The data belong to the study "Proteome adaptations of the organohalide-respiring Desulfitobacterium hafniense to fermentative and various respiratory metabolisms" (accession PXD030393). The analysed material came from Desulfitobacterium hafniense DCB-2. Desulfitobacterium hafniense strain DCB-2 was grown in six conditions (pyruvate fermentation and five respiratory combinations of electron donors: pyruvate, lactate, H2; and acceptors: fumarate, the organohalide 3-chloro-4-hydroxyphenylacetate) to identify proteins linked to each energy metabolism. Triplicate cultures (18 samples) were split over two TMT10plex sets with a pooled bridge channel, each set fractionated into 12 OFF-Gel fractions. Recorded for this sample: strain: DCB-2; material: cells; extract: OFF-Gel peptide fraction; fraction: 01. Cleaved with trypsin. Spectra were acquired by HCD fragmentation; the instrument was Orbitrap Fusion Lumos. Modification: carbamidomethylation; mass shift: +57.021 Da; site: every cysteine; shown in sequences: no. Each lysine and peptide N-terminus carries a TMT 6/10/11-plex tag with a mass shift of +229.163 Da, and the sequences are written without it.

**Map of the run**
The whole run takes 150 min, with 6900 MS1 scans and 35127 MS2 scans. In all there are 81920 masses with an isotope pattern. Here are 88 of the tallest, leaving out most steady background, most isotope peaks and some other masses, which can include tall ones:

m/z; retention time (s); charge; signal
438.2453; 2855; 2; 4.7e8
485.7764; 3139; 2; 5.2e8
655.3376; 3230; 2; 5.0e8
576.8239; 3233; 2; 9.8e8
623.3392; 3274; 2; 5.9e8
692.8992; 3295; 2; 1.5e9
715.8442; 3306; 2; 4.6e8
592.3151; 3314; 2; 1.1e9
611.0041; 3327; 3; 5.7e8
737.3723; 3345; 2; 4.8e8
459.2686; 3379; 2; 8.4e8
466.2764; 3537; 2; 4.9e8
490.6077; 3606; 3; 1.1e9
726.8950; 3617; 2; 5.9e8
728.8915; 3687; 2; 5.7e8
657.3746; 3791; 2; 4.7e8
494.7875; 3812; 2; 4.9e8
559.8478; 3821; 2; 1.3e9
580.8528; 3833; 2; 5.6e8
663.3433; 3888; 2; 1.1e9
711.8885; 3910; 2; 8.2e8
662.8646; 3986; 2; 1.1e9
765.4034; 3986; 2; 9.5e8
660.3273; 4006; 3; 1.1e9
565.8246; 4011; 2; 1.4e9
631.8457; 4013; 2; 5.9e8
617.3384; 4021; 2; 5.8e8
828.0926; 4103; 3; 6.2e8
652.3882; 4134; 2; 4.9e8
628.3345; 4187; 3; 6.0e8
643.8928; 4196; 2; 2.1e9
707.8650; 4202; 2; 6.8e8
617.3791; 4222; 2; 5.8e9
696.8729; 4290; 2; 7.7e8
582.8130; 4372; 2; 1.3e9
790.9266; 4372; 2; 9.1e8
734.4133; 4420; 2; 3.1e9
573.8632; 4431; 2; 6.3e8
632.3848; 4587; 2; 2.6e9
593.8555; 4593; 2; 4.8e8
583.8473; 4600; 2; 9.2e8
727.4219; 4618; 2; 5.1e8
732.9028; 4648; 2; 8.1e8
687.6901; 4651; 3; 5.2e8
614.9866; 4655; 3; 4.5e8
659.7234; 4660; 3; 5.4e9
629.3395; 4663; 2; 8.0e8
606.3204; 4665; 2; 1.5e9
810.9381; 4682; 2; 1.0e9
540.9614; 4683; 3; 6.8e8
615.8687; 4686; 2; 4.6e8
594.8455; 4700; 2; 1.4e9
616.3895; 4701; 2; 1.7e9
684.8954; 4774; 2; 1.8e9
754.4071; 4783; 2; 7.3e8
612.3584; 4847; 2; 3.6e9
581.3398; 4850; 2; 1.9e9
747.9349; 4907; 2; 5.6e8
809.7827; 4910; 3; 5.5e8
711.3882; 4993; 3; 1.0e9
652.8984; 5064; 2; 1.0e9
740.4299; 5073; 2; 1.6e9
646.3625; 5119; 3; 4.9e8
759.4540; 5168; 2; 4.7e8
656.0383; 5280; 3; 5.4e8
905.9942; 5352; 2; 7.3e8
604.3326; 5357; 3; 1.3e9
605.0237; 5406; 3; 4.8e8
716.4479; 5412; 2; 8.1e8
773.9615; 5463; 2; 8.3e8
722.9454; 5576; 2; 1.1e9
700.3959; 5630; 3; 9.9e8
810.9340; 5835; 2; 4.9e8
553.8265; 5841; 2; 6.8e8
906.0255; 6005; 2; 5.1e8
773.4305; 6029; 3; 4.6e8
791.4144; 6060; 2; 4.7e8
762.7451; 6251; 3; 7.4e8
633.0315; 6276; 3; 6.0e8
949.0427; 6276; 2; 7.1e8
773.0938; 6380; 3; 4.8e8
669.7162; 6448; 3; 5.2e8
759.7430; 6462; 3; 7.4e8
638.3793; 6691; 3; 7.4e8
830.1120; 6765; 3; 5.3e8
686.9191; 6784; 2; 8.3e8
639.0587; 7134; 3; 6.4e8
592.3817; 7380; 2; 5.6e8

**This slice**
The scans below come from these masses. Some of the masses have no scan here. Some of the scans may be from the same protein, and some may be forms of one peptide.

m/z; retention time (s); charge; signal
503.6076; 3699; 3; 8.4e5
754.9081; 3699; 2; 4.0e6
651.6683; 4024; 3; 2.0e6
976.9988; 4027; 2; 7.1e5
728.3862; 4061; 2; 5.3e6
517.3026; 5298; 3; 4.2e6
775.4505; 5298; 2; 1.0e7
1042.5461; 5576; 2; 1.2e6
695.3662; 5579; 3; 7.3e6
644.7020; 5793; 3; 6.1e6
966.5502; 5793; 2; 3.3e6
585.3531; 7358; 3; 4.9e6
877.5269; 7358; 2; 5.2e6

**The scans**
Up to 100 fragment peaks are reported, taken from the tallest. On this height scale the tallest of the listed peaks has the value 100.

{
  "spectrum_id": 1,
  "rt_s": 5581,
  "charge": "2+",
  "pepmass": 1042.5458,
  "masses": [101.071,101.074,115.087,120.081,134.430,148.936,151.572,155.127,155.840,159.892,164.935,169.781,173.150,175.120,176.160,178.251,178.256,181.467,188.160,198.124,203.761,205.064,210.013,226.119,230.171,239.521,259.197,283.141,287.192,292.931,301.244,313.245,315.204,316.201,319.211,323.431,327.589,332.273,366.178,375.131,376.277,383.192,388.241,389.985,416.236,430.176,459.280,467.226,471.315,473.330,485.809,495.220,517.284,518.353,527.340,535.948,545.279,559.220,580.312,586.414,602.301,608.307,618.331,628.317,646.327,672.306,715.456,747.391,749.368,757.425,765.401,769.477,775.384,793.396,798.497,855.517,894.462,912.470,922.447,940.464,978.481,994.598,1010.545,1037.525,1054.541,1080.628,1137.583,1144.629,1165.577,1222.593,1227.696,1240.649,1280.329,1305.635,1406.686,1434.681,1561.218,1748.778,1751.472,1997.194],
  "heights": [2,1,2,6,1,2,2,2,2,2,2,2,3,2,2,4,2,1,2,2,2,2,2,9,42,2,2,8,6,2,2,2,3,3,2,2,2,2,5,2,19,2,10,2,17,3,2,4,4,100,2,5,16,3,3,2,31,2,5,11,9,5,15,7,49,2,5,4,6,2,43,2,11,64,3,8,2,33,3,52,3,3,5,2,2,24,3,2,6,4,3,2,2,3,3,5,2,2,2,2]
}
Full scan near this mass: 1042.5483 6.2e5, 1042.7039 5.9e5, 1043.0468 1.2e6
Leading candidate: GEETFFPQGM[+15.9949]ELPK
Probability: 0.99
Source protein: Cell divisionFtsK/SpoIIIE (Dhaf_2954, B8FYQ4)
Labelled peaks:
* 376.28 = y1
* 473.33 = y2
* 586.41 = y3
* 715.46 = y4
* 1144.63 = y8
* 287.19 = b1
* 416.24 = b2
* 545.28 = b3
* 646.33 = b4
* 793.40 = b5
* 940.46 = b6
* 1037.53 = b7
* 1165.58 = b8
* 1222.59 = b9
* 798.50 = y5-CH4SO
* 855.52 = y6-CH4SO
* 1080.63 = y8-CH4SO
* 1227.70 = y9-CH4SO
* 628.32 = b4-H2O
* 775.38 = b5-H2O
* 922.45 = b6-H2O
* 1305.64 = b10-CH4SO
* 1434.68 = b11-CH4SO
* 259.20 = a1
* 388.24 = a2
* 517.28 = a3
* 618.33 = a4
* 765.40 = a5
* 912.47 = a6
* 1137.58 = a8
* 1010.55 = prec-CH4SO^2
* 198.12 = internal PQ-CO
* 205.06 = internal GM[+15.9949]
* 226.12 = internal PQ
* 283.14 = internal PQG
* 430.18 = internal PQGM[+15.9949]
* 559.22 = internal PQGM[+15.9949]E
* 672.31 = internal PQGM[+15.9949]EL
* 101.07 = immonium Q
* 120.08 = immonium F
* 230.17 = whole tag

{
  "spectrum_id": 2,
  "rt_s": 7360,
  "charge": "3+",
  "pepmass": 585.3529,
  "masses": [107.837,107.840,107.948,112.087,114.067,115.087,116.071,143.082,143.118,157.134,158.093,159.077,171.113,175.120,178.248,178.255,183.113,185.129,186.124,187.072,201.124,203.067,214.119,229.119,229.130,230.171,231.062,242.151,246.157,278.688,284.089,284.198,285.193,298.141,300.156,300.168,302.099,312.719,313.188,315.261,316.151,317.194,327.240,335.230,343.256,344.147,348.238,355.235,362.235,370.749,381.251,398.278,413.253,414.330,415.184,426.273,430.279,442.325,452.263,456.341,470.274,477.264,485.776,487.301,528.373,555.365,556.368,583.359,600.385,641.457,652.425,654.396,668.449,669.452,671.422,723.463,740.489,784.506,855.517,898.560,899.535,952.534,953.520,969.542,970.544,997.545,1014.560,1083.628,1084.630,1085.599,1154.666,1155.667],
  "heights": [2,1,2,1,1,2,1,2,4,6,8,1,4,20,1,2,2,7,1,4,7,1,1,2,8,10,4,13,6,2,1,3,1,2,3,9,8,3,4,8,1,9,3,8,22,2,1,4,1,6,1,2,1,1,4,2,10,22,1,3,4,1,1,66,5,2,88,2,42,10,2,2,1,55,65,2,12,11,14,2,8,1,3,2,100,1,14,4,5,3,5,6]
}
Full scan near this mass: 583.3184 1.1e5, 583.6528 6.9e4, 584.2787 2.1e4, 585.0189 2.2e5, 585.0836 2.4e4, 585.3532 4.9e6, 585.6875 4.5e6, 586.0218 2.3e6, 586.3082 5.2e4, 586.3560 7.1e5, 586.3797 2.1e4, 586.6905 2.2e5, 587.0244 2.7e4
Leading candidate: IVNLADDIALGLAAR
Probability: 0.99
Source protein: Cell divisionFtsK/SpoIIIE (Dhaf_2954, B8FYQ4)
Labelled peaks:
* 175.12 = y1
* 246.16 = y2
* 317.19 = y3
* 430.28 = y4
* 487.30 = y5
* 600.39 = y6
* 671.42 = y7
* 784.51 = y8
* 899.54 = y9
* 1014.56 = y10
* 1085.60 = y11
* 343.26 = b1
* 442.33 = b2
* 556.37 = b3
* 669.45 = b4
* 740.49 = b5
* 855.52 = b6
* 970.54 = b7
* 1083.63 = b8
* 1154.67 = b9
* 158.09 = y1-NH3
* 229.13 = y2-NH3
* 300.17 = y3-NH3
* 413.25 = y4-NH3
* 470.27 = y5-NH3
* 583.36 = y6-NH3
* 654.40 = y7-NH3
* 652.43 = b4-NH3
* 723.46 = b5-NH3
* 952.53 = b7-H2O
* 953.52 = b7-NH3
* 315.26 = a1
* 414.33 = a2
* 528.37 = a3
* 641.46 = a4
* 115.09 = internal AA-CO
* 143.08 = internal AA
* 143.12 = internal LG-CO
* 157.13 = internal LA-CO
* 159.08 = internal AD-CO
* 171.11 = internal LG
* 185.13 = internal LA
* 186.12 = internal VN-CO
* 187.07 = internal AD
* 201.12 = internal DI-CO
* 203.07 = internal DD-CO
* 214.12 = internal VN
* 229.12 = internal DI
* 231.06 = internal DD
* 242.15 = internal ALG
* 284.20 = internal LGL
* 300.16 = internal LAD
* 302.10 = internal ADD
* 313.19 = internal GLAA
* 344.15 = internal DDI
* 355.24 = internal IALG
* 415.18 = internal LADD
* 112.09 = immonium R-NH3
* 230.17 = whole tag
* 1084.63 = b8+i
* 1155.67 = b9+i

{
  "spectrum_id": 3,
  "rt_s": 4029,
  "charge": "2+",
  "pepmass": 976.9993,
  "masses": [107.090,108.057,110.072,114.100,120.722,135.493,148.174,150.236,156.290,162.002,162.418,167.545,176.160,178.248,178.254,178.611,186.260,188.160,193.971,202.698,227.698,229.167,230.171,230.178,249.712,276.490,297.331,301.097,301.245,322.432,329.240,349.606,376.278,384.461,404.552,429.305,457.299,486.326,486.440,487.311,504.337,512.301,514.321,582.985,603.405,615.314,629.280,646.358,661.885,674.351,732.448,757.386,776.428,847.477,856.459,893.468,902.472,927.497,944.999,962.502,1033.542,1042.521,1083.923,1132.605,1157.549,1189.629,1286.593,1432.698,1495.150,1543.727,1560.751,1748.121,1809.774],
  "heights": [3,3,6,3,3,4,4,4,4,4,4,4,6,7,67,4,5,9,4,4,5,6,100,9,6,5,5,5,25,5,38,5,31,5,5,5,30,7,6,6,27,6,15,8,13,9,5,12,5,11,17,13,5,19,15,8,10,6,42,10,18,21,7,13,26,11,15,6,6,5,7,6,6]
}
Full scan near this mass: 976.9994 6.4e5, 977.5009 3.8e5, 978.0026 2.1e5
Leading candidate: VQGCM[+15.9949]VADDEVQK
Probability: 0.99
Source protein: Cell divisionFtsK/SpoIIIE (Dhaf_2954, B8FYQ4)
Labelled peaks:
* 376.28 = y1
* 504.34 = y2
* 603.41 = y3
* 732.45 = y4
* 847.48 = y5
* 962.50 = y6
* 1033.54 = y7
* 1132.61 = y8
* 329.24 = b1
* 457.30 = b2
* 514.32 = b3
* 674.35 = b4
* 487.31 = y2-NH3
* 1432.70 = y11-CH4SO
* 1560.75 = y12-CH4SO
* 757.39 = b5-CH4SO
* 856.46 = b6-CH4SO
* 927.50 = b7-CH4SO
* 1042.52 = b8-CH4SO
* 1157.55 = b9-CH4SO
* 1286.59 = b10-CH4SO
* 301.25 = a1
* 429.31 = a2
* 486.33 = a3
* 646.36 = a4
* 945.00 = prec-CH4SO^2
* 230.17 = whole tag

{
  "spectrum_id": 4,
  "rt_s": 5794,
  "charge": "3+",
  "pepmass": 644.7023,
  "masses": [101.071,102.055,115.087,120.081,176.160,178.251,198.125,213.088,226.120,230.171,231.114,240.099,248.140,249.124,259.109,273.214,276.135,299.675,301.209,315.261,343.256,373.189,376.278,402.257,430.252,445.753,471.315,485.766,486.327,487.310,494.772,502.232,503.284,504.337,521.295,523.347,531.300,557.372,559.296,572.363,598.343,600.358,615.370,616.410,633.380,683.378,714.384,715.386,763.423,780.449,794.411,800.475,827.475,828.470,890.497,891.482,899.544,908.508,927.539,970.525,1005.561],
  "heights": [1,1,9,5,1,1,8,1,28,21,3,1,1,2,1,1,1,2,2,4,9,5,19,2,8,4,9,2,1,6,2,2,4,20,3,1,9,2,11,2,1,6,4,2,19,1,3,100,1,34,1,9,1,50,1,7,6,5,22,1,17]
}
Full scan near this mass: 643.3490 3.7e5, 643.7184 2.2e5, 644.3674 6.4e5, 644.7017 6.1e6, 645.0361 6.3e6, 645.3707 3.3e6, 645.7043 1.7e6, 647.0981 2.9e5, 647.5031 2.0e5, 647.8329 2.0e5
Leading candidate: IQEDLVPQFEQK
Probability: 0.99
Source protein: Cell divisionFtsK/SpoIIIE (Dhaf_2954, B8FYQ4)
Labelled peaks:
* 376.28 = y1
* 504.34 = y2
* 633.38 = y3
* 780.45 = y4
* 908.51 = y5
* 1005.56 = y6
* 503.28 = y6^2
* 343.26 = b1
* 471.32 = b2
* 600.36 = b3
* 715.39 = b4
* 828.47 = b5
* 927.54 = b6
* 486.33 = y2-H2O
* 487.31 = y2-NH3
* 615.37 = y3-H2O
* 763.42 = y4-NH3
* 890.50 = y5-H2O
* 891.48 = y5-NH3
* 445.75 = y5-H2O^2
* 494.77 = y6-NH3^2
* 315.26 = a1
* 572.36 = a3
* 800.48 = a5
* 899.54 = a6
* 198.13 = internal PQ-CO
* 226.12 = internal PQ
* 248.14 = internal QF-CO
* 276.14 = internal QF
* 373.19 = internal PQF
* 502.23 = internal PQFE
* 101.07 = immonium Q
* 102.06 = immonium E
* 120.08 = immonium F
* 230.17 = whole tag

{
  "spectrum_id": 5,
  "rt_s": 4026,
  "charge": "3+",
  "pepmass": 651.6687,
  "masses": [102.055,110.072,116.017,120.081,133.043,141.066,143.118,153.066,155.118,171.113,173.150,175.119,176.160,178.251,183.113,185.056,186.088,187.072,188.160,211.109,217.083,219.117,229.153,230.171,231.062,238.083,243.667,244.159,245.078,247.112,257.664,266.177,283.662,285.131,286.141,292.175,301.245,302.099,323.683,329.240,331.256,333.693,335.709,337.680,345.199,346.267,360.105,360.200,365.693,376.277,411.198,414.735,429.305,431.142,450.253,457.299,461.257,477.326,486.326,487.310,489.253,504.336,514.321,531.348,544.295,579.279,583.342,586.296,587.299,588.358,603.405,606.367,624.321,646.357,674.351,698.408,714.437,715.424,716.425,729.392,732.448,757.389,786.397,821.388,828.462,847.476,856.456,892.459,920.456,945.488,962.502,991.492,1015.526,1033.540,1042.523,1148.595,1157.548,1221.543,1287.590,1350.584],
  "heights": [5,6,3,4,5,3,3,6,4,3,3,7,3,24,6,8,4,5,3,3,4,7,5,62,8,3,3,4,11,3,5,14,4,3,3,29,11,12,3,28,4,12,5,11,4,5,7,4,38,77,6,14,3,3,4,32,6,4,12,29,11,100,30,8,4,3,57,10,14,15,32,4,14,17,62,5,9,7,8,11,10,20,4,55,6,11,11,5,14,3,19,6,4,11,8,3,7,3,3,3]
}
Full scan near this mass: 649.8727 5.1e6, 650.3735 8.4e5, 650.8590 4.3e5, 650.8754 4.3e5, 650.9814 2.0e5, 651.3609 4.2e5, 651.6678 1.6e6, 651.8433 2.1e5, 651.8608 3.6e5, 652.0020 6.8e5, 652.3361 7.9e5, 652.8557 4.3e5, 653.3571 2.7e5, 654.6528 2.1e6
Same neutral mass as scan 3, at another charge and at about the same time. Shared peaks include scan 3's b4, y1, y2, y3, y4, y5, y6 and y7.
Leading candidate: VQGCM[+15.9949]VADDEVQK
Probability: 0.99
Source protein: Cell divisionFtsK/SpoIIIE (Dhaf_2954, B8FYQ4)
Labelled peaks:
* 376.28 = y1
* 504.34 = y2
* 603.41 = y3
* 732.45 = y4
* 847.48 = y5
* 962.50 = y6
* 1033.54 = y7
* 329.24 = b1
* 457.30 = b2
* 514.32 = b3
* 674.35 = b4
* 821.39 = b5
* 920.46 = b6
* 991.49 = b7
* 1221.54 = b9
* 1350.58 = b10
* 487.31 = y2-NH3
* 244.16 = y2-NH3^2
* 714.44 = y4-H2O
* 715.42 = y4-NH3
* 1015.53 = y7-H2O
* 757.39 = b5-CH4SO
* 856.46 = b6-CH4SO
* 1042.52 = b8-CH4SO
* 1157.55 = b9-CH4SO
* 301.25 = a1
* 429.31 = a2
* 486.33 = a3
* 646.36 = a4
* 892.46 = a6
* 143.12 = internal VA-CO
* 171.11 = internal VA
* 186.09 = internal QG
* 187.07 = internal AD
* 217.08 = internal DE-CO
* 219.12 = internal M[+15.9949]V-CO
* 231.06 = internal DD
* 245.08 = internal DE
* 247.11 = internal M[+15.9949]V
* 286.14 = internal VAD
* 302.10 = internal ADD
* 360.11 = internal DDE
* 431.14 = internal ADDE
* 102.06 = immonium E
* 133.04 = immonium C(cam)
* 230.17 = whole tag

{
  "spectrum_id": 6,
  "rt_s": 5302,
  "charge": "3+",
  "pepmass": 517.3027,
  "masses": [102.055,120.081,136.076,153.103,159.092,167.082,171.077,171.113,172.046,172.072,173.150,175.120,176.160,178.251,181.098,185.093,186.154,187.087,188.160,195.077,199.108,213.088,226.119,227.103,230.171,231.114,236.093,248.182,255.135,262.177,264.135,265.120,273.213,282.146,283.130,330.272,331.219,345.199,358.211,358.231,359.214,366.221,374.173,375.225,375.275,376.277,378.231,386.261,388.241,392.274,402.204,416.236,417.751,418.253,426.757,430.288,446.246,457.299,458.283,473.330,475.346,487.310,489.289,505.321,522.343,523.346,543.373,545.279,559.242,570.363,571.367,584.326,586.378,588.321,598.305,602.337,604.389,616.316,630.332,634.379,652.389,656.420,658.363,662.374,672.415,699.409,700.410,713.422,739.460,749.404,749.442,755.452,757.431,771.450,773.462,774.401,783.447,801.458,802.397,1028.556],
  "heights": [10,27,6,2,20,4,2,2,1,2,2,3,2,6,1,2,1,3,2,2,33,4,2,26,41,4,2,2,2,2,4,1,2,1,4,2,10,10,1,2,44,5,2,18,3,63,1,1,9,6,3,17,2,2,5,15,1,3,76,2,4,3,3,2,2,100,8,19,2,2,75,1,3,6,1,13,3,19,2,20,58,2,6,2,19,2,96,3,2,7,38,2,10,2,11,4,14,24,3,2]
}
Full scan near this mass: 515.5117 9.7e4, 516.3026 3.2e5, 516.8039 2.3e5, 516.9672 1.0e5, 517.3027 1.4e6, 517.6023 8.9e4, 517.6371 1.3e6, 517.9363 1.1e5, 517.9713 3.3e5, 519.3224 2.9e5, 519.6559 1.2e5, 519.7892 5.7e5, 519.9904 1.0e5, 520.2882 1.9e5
Leading candidate: EVLETPEFK
Probability: 0.99
Source protein: Cell divisionFtsK/SpoIIIE (Dhaf_2954, B8FYQ4)
Labelled peaks:
* 376.28 = y1
* 523.35 = y2
* 262.18 = y2^2
* 652.39 = y3
* 749.44 = y4
* 375.23 = y4^2
* 359.21 = b1
* 458.28 = b2
* 571.37 = b3
* 700.41 = b4
* 801.46 = b5
* 634.38 = y3-H2O
* 366.22 = y4-H2O^2
* 783.45 = b5-H2O
* 331.22 = a1
* 430.29 = a2
* 543.37 = a3
* 672.42 = a4
* 773.46 = a5
* 171.11 = internal TP-CO
* 181.10 = internal TP-H2O
* 199.11 = internal TP
* 227.10 = internal PE
* 374.17 = internal PEF
* 102.06 = immonium E
* 120.08 = immonium F
* 230.17 = whole tag

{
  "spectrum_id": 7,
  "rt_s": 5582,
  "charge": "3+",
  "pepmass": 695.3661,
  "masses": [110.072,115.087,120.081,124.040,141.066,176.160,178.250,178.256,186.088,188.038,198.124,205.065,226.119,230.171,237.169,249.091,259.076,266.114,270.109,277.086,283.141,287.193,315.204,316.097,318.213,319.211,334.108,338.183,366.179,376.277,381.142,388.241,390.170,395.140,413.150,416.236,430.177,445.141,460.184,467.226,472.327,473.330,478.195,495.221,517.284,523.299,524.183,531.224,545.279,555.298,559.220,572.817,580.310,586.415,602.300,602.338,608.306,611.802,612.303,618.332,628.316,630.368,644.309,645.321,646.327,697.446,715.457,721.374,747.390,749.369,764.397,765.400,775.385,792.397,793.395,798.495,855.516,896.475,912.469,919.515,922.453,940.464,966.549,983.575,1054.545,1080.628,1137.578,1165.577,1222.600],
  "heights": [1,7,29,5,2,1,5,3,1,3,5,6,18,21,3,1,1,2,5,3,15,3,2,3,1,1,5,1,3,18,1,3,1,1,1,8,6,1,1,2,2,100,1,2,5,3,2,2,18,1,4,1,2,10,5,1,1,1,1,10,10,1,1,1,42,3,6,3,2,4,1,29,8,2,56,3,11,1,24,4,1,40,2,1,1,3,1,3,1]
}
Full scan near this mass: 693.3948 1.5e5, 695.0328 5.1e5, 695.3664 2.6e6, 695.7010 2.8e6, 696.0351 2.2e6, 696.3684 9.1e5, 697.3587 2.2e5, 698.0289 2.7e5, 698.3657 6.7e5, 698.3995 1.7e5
Same neutral mass as scan 1, at another charge and at about the same time. Recurring here: scan 1's b5, b6, b8, b9, y1, y2, y3 and y4.
Leading candidate: GEETFFPQGM[+15.9949]ELPK
Probability: 0.99
Source protein: Cell divisionFtsK/SpoIIIE (Dhaf_2954, B8FYQ4)
Labelled peaks:
* 376.28 = y1
* 473.33 = y2
* 237.17 = y2^2
* 586.42 = y3
* 715.46 = y4
* 919.52 = y6
* 572.82 = y8^2
* 287.19 = b1
* 416.24 = b2
* 545.28 = b3
* 646.33 = b4
* 793.40 = b5
* 940.46 = b6
* 1165.58 = b8
* 1222.60 = b9
* 697.45 = y4-H2O
* 798.50 = y5-CH4SO
* 855.52 = y6-CH4SO
* 983.58 = y7-CH4SO
* 1080.63 = y8-CH4SO
* 628.32 = b4-H2O
* 775.39 = b5-H2O
* 922.45 = b6-H2O
* 388.24 = a2
* 517.28 = a3
* 618.33 = a4
* 765.40 = a5
* 912.47 = a6
* 1137.58 = a8
* 186.09 = internal QG
* 198.12 = internal PQ-CO
* 205.07 = internal GM[+15.9949]
* 226.12 = internal PQ
* 249.09 = internal M[+15.9949]E-CO
* 259.08 = internal M[+15.9949]E-H2O
* 277.09 = internal M[+15.9949]E
* 283.14 = internal PQG
* 316.10 = internal GM[+15.9949]E-H2O
* 334.11 = internal GM[+15.9949]E
* 390.17 = internal M[+15.9949]EL
* 430.18 = internal PQGM[+15.9949]
* 559.22 = internal PQGM[+15.9949]E
* 120.08 = immonium F
* 230.17 = whole tag

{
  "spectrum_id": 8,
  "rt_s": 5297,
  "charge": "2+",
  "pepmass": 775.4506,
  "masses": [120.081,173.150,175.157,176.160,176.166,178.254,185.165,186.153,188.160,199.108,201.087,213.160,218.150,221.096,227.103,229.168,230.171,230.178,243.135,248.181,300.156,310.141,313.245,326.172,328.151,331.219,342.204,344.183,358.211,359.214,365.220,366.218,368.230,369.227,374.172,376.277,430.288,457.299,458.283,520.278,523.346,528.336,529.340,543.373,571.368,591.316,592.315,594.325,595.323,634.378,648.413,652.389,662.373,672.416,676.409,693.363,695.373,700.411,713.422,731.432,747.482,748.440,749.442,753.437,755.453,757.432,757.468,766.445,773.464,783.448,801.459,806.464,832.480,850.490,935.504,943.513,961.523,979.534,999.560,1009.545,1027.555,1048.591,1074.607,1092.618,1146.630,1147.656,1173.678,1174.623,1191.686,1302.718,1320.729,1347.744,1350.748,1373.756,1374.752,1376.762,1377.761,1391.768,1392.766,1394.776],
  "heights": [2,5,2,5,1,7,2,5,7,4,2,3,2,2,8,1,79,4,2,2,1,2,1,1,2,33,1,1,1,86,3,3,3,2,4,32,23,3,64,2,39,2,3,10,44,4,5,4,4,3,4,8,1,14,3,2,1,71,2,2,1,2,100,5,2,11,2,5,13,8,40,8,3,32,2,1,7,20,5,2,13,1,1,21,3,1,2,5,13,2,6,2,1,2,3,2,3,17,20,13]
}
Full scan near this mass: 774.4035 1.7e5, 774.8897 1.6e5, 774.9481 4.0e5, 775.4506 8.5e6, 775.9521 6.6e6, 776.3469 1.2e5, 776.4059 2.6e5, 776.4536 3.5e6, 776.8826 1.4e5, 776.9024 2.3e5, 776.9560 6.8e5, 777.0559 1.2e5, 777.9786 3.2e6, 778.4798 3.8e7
The same neutral mass as scan 6, at another charge and at about the same time. Recurring here: that scan's b2, b3, b4, b5, y1, y2, y3 and y4.
Leading candidate: EVLETPEFK
Probability: 0.99
Source protein: Cell divisionFtsK/SpoIIIE (Dhaf_2954, B8FYQ4)
Labelled peaks:
* 376.28 = y1
* 523.35 = y2
* 652.39 = y3
* 749.44 = y4
* 850.49 = y5
* 979.53 = y6
* 1092.62 = y7
* 1191.69 = y8
* 359.21 = b1
* 458.28 = b2
* 571.37 = b3
* 700.41 = b4
* 801.46 = b5
* 1027.56 = b7
* 1174.62 = b8
* 634.38 = y3-H2O
* 731.43 = y4-H2O
* 366.22 = y4-H2O^2
* 832.48 = y5-H2O
* 961.52 = y6-H2O
* 1074.61 = y7-H2O
* 1173.68 = y8-H2O
* 783.45 = b5-H2O
* 1009.55 = b7-H2O
* 331.22 = a1
* 430.29 = a2
* 543.37 = a3
* 672.42 = a4
* 773.46 = a5
* 999.56 = a7
* 1146.63 = a8
* 766.45 = prec-H2O^2
* 185.17 = internal VL-CO
* 199.11 = internal TP
* 213.16 = internal VL
* 227.10 = internal PE
* 243.14 = internal LE
* 310.14 = internal ETP-H2O
* 326.17 = internal LET-H2O
* 328.15 = internal ETP
* 342.20 = internal VLE
* 344.18 = internal LET
* 374.17 = internal PEF
* 120.08 = immonium F
* 230.17 = whole tag

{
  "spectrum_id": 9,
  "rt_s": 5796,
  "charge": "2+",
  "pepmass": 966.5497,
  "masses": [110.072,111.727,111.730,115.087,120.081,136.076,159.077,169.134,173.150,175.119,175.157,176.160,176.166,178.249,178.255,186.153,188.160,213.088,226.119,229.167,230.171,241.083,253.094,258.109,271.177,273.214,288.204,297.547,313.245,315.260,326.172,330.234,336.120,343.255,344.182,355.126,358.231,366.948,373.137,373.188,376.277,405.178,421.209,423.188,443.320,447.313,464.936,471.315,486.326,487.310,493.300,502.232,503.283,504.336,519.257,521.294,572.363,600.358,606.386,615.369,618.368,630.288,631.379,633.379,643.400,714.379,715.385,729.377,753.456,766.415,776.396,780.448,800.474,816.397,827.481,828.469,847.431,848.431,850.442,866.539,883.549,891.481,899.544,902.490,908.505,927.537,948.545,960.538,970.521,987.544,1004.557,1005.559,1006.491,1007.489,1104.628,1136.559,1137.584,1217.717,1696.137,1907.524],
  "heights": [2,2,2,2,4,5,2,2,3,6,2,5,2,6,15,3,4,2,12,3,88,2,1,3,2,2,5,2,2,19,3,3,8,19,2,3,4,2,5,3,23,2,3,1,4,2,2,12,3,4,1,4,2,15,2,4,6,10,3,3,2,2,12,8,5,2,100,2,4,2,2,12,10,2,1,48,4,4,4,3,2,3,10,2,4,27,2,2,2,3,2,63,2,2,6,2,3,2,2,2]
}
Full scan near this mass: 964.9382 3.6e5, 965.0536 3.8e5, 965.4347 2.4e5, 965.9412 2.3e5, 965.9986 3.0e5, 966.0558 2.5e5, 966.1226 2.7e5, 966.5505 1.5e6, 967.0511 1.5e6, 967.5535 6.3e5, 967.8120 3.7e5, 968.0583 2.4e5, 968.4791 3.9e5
Same neutral mass as scan 4, in a different charge state and at about the same time. The peaks in common include scan 4's b6, y1, y2, y3, y4, y5, y6 and y6^2.
Leading candidate: IQEDLVPQFEQK
Probability: 0.99
Source protein: Cell divisionFtsK/SpoIIIE (Dhaf_2954, B8FYQ4)
Labelled peaks:
* 376.28 = y1
* 504.34 = y2
* 633.38 = y3
* 780.45 = y4
* 908.51 = y5
* 1005.56 = y6
* 503.28 = y6^2
* 1104.63 = y7
* 1217.72 = y8
* 343.26 = b1
* 471.32 = b2
* 600.36 = b3
* 715.39 = b4
* 828.47 = b5
* 927.54 = b6
* 486.33 = y2-H2O
* 487.31 = y2-NH3
* 615.37 = y3-H2O
* 891.48 = y5-NH3
* 987.54 = y6-H2O
* 315.26 = a1
* 443.32 = a2
* 572.36 = a3
* 800.47 = a5
* 899.54 = a6
* 226.12 = internal PQ
* 258.11 = internal QE
* 355.13 = internal QED-H2O
* 373.14 = internal QED
* 373.19 = internal PQF
* 405.18 = internal QFE
* 502.23 = internal PQFE
* 630.29 = internal PQFEQ
* 120.08 = immonium F
* 230.17 = whole tag

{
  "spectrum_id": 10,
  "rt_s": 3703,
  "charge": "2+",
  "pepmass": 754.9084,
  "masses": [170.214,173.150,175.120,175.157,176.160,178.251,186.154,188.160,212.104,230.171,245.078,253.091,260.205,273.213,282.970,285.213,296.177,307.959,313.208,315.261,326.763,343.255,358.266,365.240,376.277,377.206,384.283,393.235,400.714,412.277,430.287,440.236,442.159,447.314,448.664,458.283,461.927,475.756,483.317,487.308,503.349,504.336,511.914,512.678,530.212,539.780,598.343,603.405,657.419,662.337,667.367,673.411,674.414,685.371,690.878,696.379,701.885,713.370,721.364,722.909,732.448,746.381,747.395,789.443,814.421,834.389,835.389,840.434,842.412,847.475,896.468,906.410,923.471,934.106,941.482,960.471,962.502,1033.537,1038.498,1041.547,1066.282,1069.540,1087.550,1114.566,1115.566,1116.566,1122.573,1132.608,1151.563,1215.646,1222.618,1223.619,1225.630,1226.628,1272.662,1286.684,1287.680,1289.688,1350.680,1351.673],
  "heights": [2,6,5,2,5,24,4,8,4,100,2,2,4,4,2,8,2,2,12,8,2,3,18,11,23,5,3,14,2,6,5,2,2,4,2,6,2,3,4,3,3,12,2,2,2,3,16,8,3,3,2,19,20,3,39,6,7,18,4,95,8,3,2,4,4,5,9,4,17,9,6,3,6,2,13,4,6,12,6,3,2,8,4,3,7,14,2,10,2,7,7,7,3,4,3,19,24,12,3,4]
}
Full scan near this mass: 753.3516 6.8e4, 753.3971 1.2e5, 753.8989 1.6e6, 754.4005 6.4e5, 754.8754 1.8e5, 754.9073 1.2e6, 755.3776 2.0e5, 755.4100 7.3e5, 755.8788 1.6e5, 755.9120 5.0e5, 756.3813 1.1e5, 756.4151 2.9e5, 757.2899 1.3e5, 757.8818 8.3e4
Compared with scan 3, this peptide measures about 444.18 Da lighter. Recurring here: that scan's y1, y2, y3, y4, y5, y6, y7 and y8.
Leading candidate: M[+15.9949]VADDEVQK
Probability: 0.90
Source protein: Cell divisionFtsK/SpoIIIE (Dhaf_2954, B8FYQ4)
Labelled peaks:
* 376.28 = y1
* 504.34 = y2
* 603.41 = y3
* 732.45 = y4
* 847.48 = y5
* 962.50 = y6
* 1033.54 = y7
* 1132.61 = y8
* 377.21 = b1
* 662.34 = b4
* 906.41 = b6
* 358.27 = y1-H2O
* 487.31 = y2-NH3
* 412.28 = b2-CH4SO
* 483.32 = b3-CH4SO
* 598.34 = b4-CH4SO
* 713.37 = b5-CH4SO
* 842.41 = b6-CH4SO
* 941.48 = b7-CH4SO
* 1069.54 = b8-CH4SO
* 722.91 = prec-CH4SO^2
* 230.17 = whole tag

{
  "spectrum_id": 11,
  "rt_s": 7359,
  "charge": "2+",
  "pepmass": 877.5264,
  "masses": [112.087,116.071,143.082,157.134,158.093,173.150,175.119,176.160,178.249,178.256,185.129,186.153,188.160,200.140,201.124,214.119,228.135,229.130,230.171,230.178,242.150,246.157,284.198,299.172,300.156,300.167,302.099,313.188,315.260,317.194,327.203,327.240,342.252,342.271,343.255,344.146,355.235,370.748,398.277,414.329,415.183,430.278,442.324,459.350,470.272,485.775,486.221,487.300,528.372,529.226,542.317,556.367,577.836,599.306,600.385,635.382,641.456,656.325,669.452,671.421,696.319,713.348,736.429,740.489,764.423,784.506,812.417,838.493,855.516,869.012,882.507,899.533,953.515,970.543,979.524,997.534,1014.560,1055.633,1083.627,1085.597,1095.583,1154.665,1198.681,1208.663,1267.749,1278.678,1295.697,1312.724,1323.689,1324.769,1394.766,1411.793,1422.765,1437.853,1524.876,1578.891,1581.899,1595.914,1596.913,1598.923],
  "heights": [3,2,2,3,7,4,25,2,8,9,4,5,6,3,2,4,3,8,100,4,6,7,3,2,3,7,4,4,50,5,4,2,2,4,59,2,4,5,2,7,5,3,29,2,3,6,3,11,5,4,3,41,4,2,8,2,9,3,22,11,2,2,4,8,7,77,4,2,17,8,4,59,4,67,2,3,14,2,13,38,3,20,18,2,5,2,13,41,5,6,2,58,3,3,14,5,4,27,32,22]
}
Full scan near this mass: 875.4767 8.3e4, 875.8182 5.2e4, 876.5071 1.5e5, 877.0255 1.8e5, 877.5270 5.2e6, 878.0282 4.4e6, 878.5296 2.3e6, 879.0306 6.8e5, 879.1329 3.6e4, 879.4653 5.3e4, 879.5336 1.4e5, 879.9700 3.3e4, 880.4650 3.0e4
Same neutral mass as scan 2, in a different charge state and at about the same time. The peaks in common include scan 2's y4, y5, y6, y7, y8, y9, y10 and y11.
Leading candidate: IVNLADDIALGLAAR
Probability: 0.99
Source protein: Cell divisionFtsK/SpoIIIE (Dhaf_2954, B8FYQ4)
Labelled peaks:
* 175.12 = y1
* 246.16 = y2
* 317.19 = y3
* 430.28 = y4
* 487.30 = y5
* 600.39 = y6
* 671.42 = y7
* 784.51 = y8
* 899.53 = y9
* 1014.56 = y10
* 1085.60 = y11
* 1198.68 = y12
* 1312.72 = y13
* 1411.79 = y14
* 343.26 = b1
* 442.32 = b2
* 556.37 = b3
* 669.45 = b4
* 740.49 = b5
* 855.52 = b6
* 970.54 = b7
* 1083.63 = b8
* 1154.67 = b9
* 1267.75 = b10
* 1324.77 = b11
* 1437.85 = b12
* 158.09 = y1-NH3
* 229.13 = y2-NH3
* 300.17 = y3-NH3
* 470.27 = y5-NH3
* 882.51 = y9-NH3
* 997.53 = y10-NH3
* 1295.70 = y13-NH3
* 1394.77 = y14-NH3
* 838.49 = b6-NH3
* 953.52 = b7-NH3
* 315.26 = a1
* 414.33 = a2
* 528.37 = a3
* 641.46 = a4
* 1055.63 = a8
* 869.01 = prec-NH3^2
* 143.08 = internal AA
* 157.13 = internal LA-CO
* 185.13 = internal LA
* 200.14 = internal NL-CO
* 214.12 = internal VN
* 228.14 = internal NL
* 242.15 = internal ALG
* 284.20 = internal LGL
* 299.17 = internal NLA
* 300.16 = internal LAD
* 302.10 = internal ADD
* 313.19 = internal GLAA
* 327.20 = internal VNL
* 344.15 = internal DDI
* 355.24 = internal IALG
* 415.18 = internal LADD
* 112.09 = immonium R-NH3
* 230.17 = whole tag

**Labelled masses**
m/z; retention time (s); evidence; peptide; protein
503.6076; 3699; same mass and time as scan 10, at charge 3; M[+15.9949]VADDEVQK; Cell divisionFtsK/SpoIIIE (B8FYQ4)
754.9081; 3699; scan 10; M[+15.9949]VADDEVQK; Cell divisionFtsK/SpoIIIE (B8FYQ4)
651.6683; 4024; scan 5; VQGCM[+15.9949]VADDEVQK; Cell divisionFtsK/SpoIIIE (B8FYQ4)
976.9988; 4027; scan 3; VQGCM[+15.9949]VADDEVQK; Cell divisionFtsK/SpoIIIE (B8FYQ4)
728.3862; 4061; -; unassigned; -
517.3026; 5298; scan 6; EVLETPEFK; Cell divisionFtsK/SpoIIIE (B8FYQ4)
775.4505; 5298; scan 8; EVLETPEFK; Cell divisionFtsK/SpoIIIE (B8FYQ4)
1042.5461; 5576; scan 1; GEETFFPQGM[+15.9949]ELPK; Cell divisionFtsK/SpoIIIE (B8FYQ4)
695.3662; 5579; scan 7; GEETFFPQGM[+15.9949]ELPK; Cell divisionFtsK/SpoIIIE (B8FYQ4)
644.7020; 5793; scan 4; IQEDLVPQFEQK; Cell divisionFtsK/SpoIIIE (B8FYQ4)
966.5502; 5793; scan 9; IQEDLVPQFEQK; Cell divisionFtsK/SpoIIIE (B8FYQ4)
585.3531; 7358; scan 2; IVNLADDIALGLAAR; Cell divisionFtsK/SpoIIIE (B8FYQ4)
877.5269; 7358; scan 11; IVNLADDIALGLAAR; Cell divisionFtsK/SpoIIIE (B8FYQ4)

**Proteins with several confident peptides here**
- Scans 1, 2, 3, 4, 5, 6, 7, 8, 9, 10 and 11: 6 peptides of Cell divisionFtsK/SpoIIIE (Dhaf_2954, B8FYQ4). These scans cover residues 105-118, 342-353, 460-474, 504-512 and 759-771 of its 874 residues.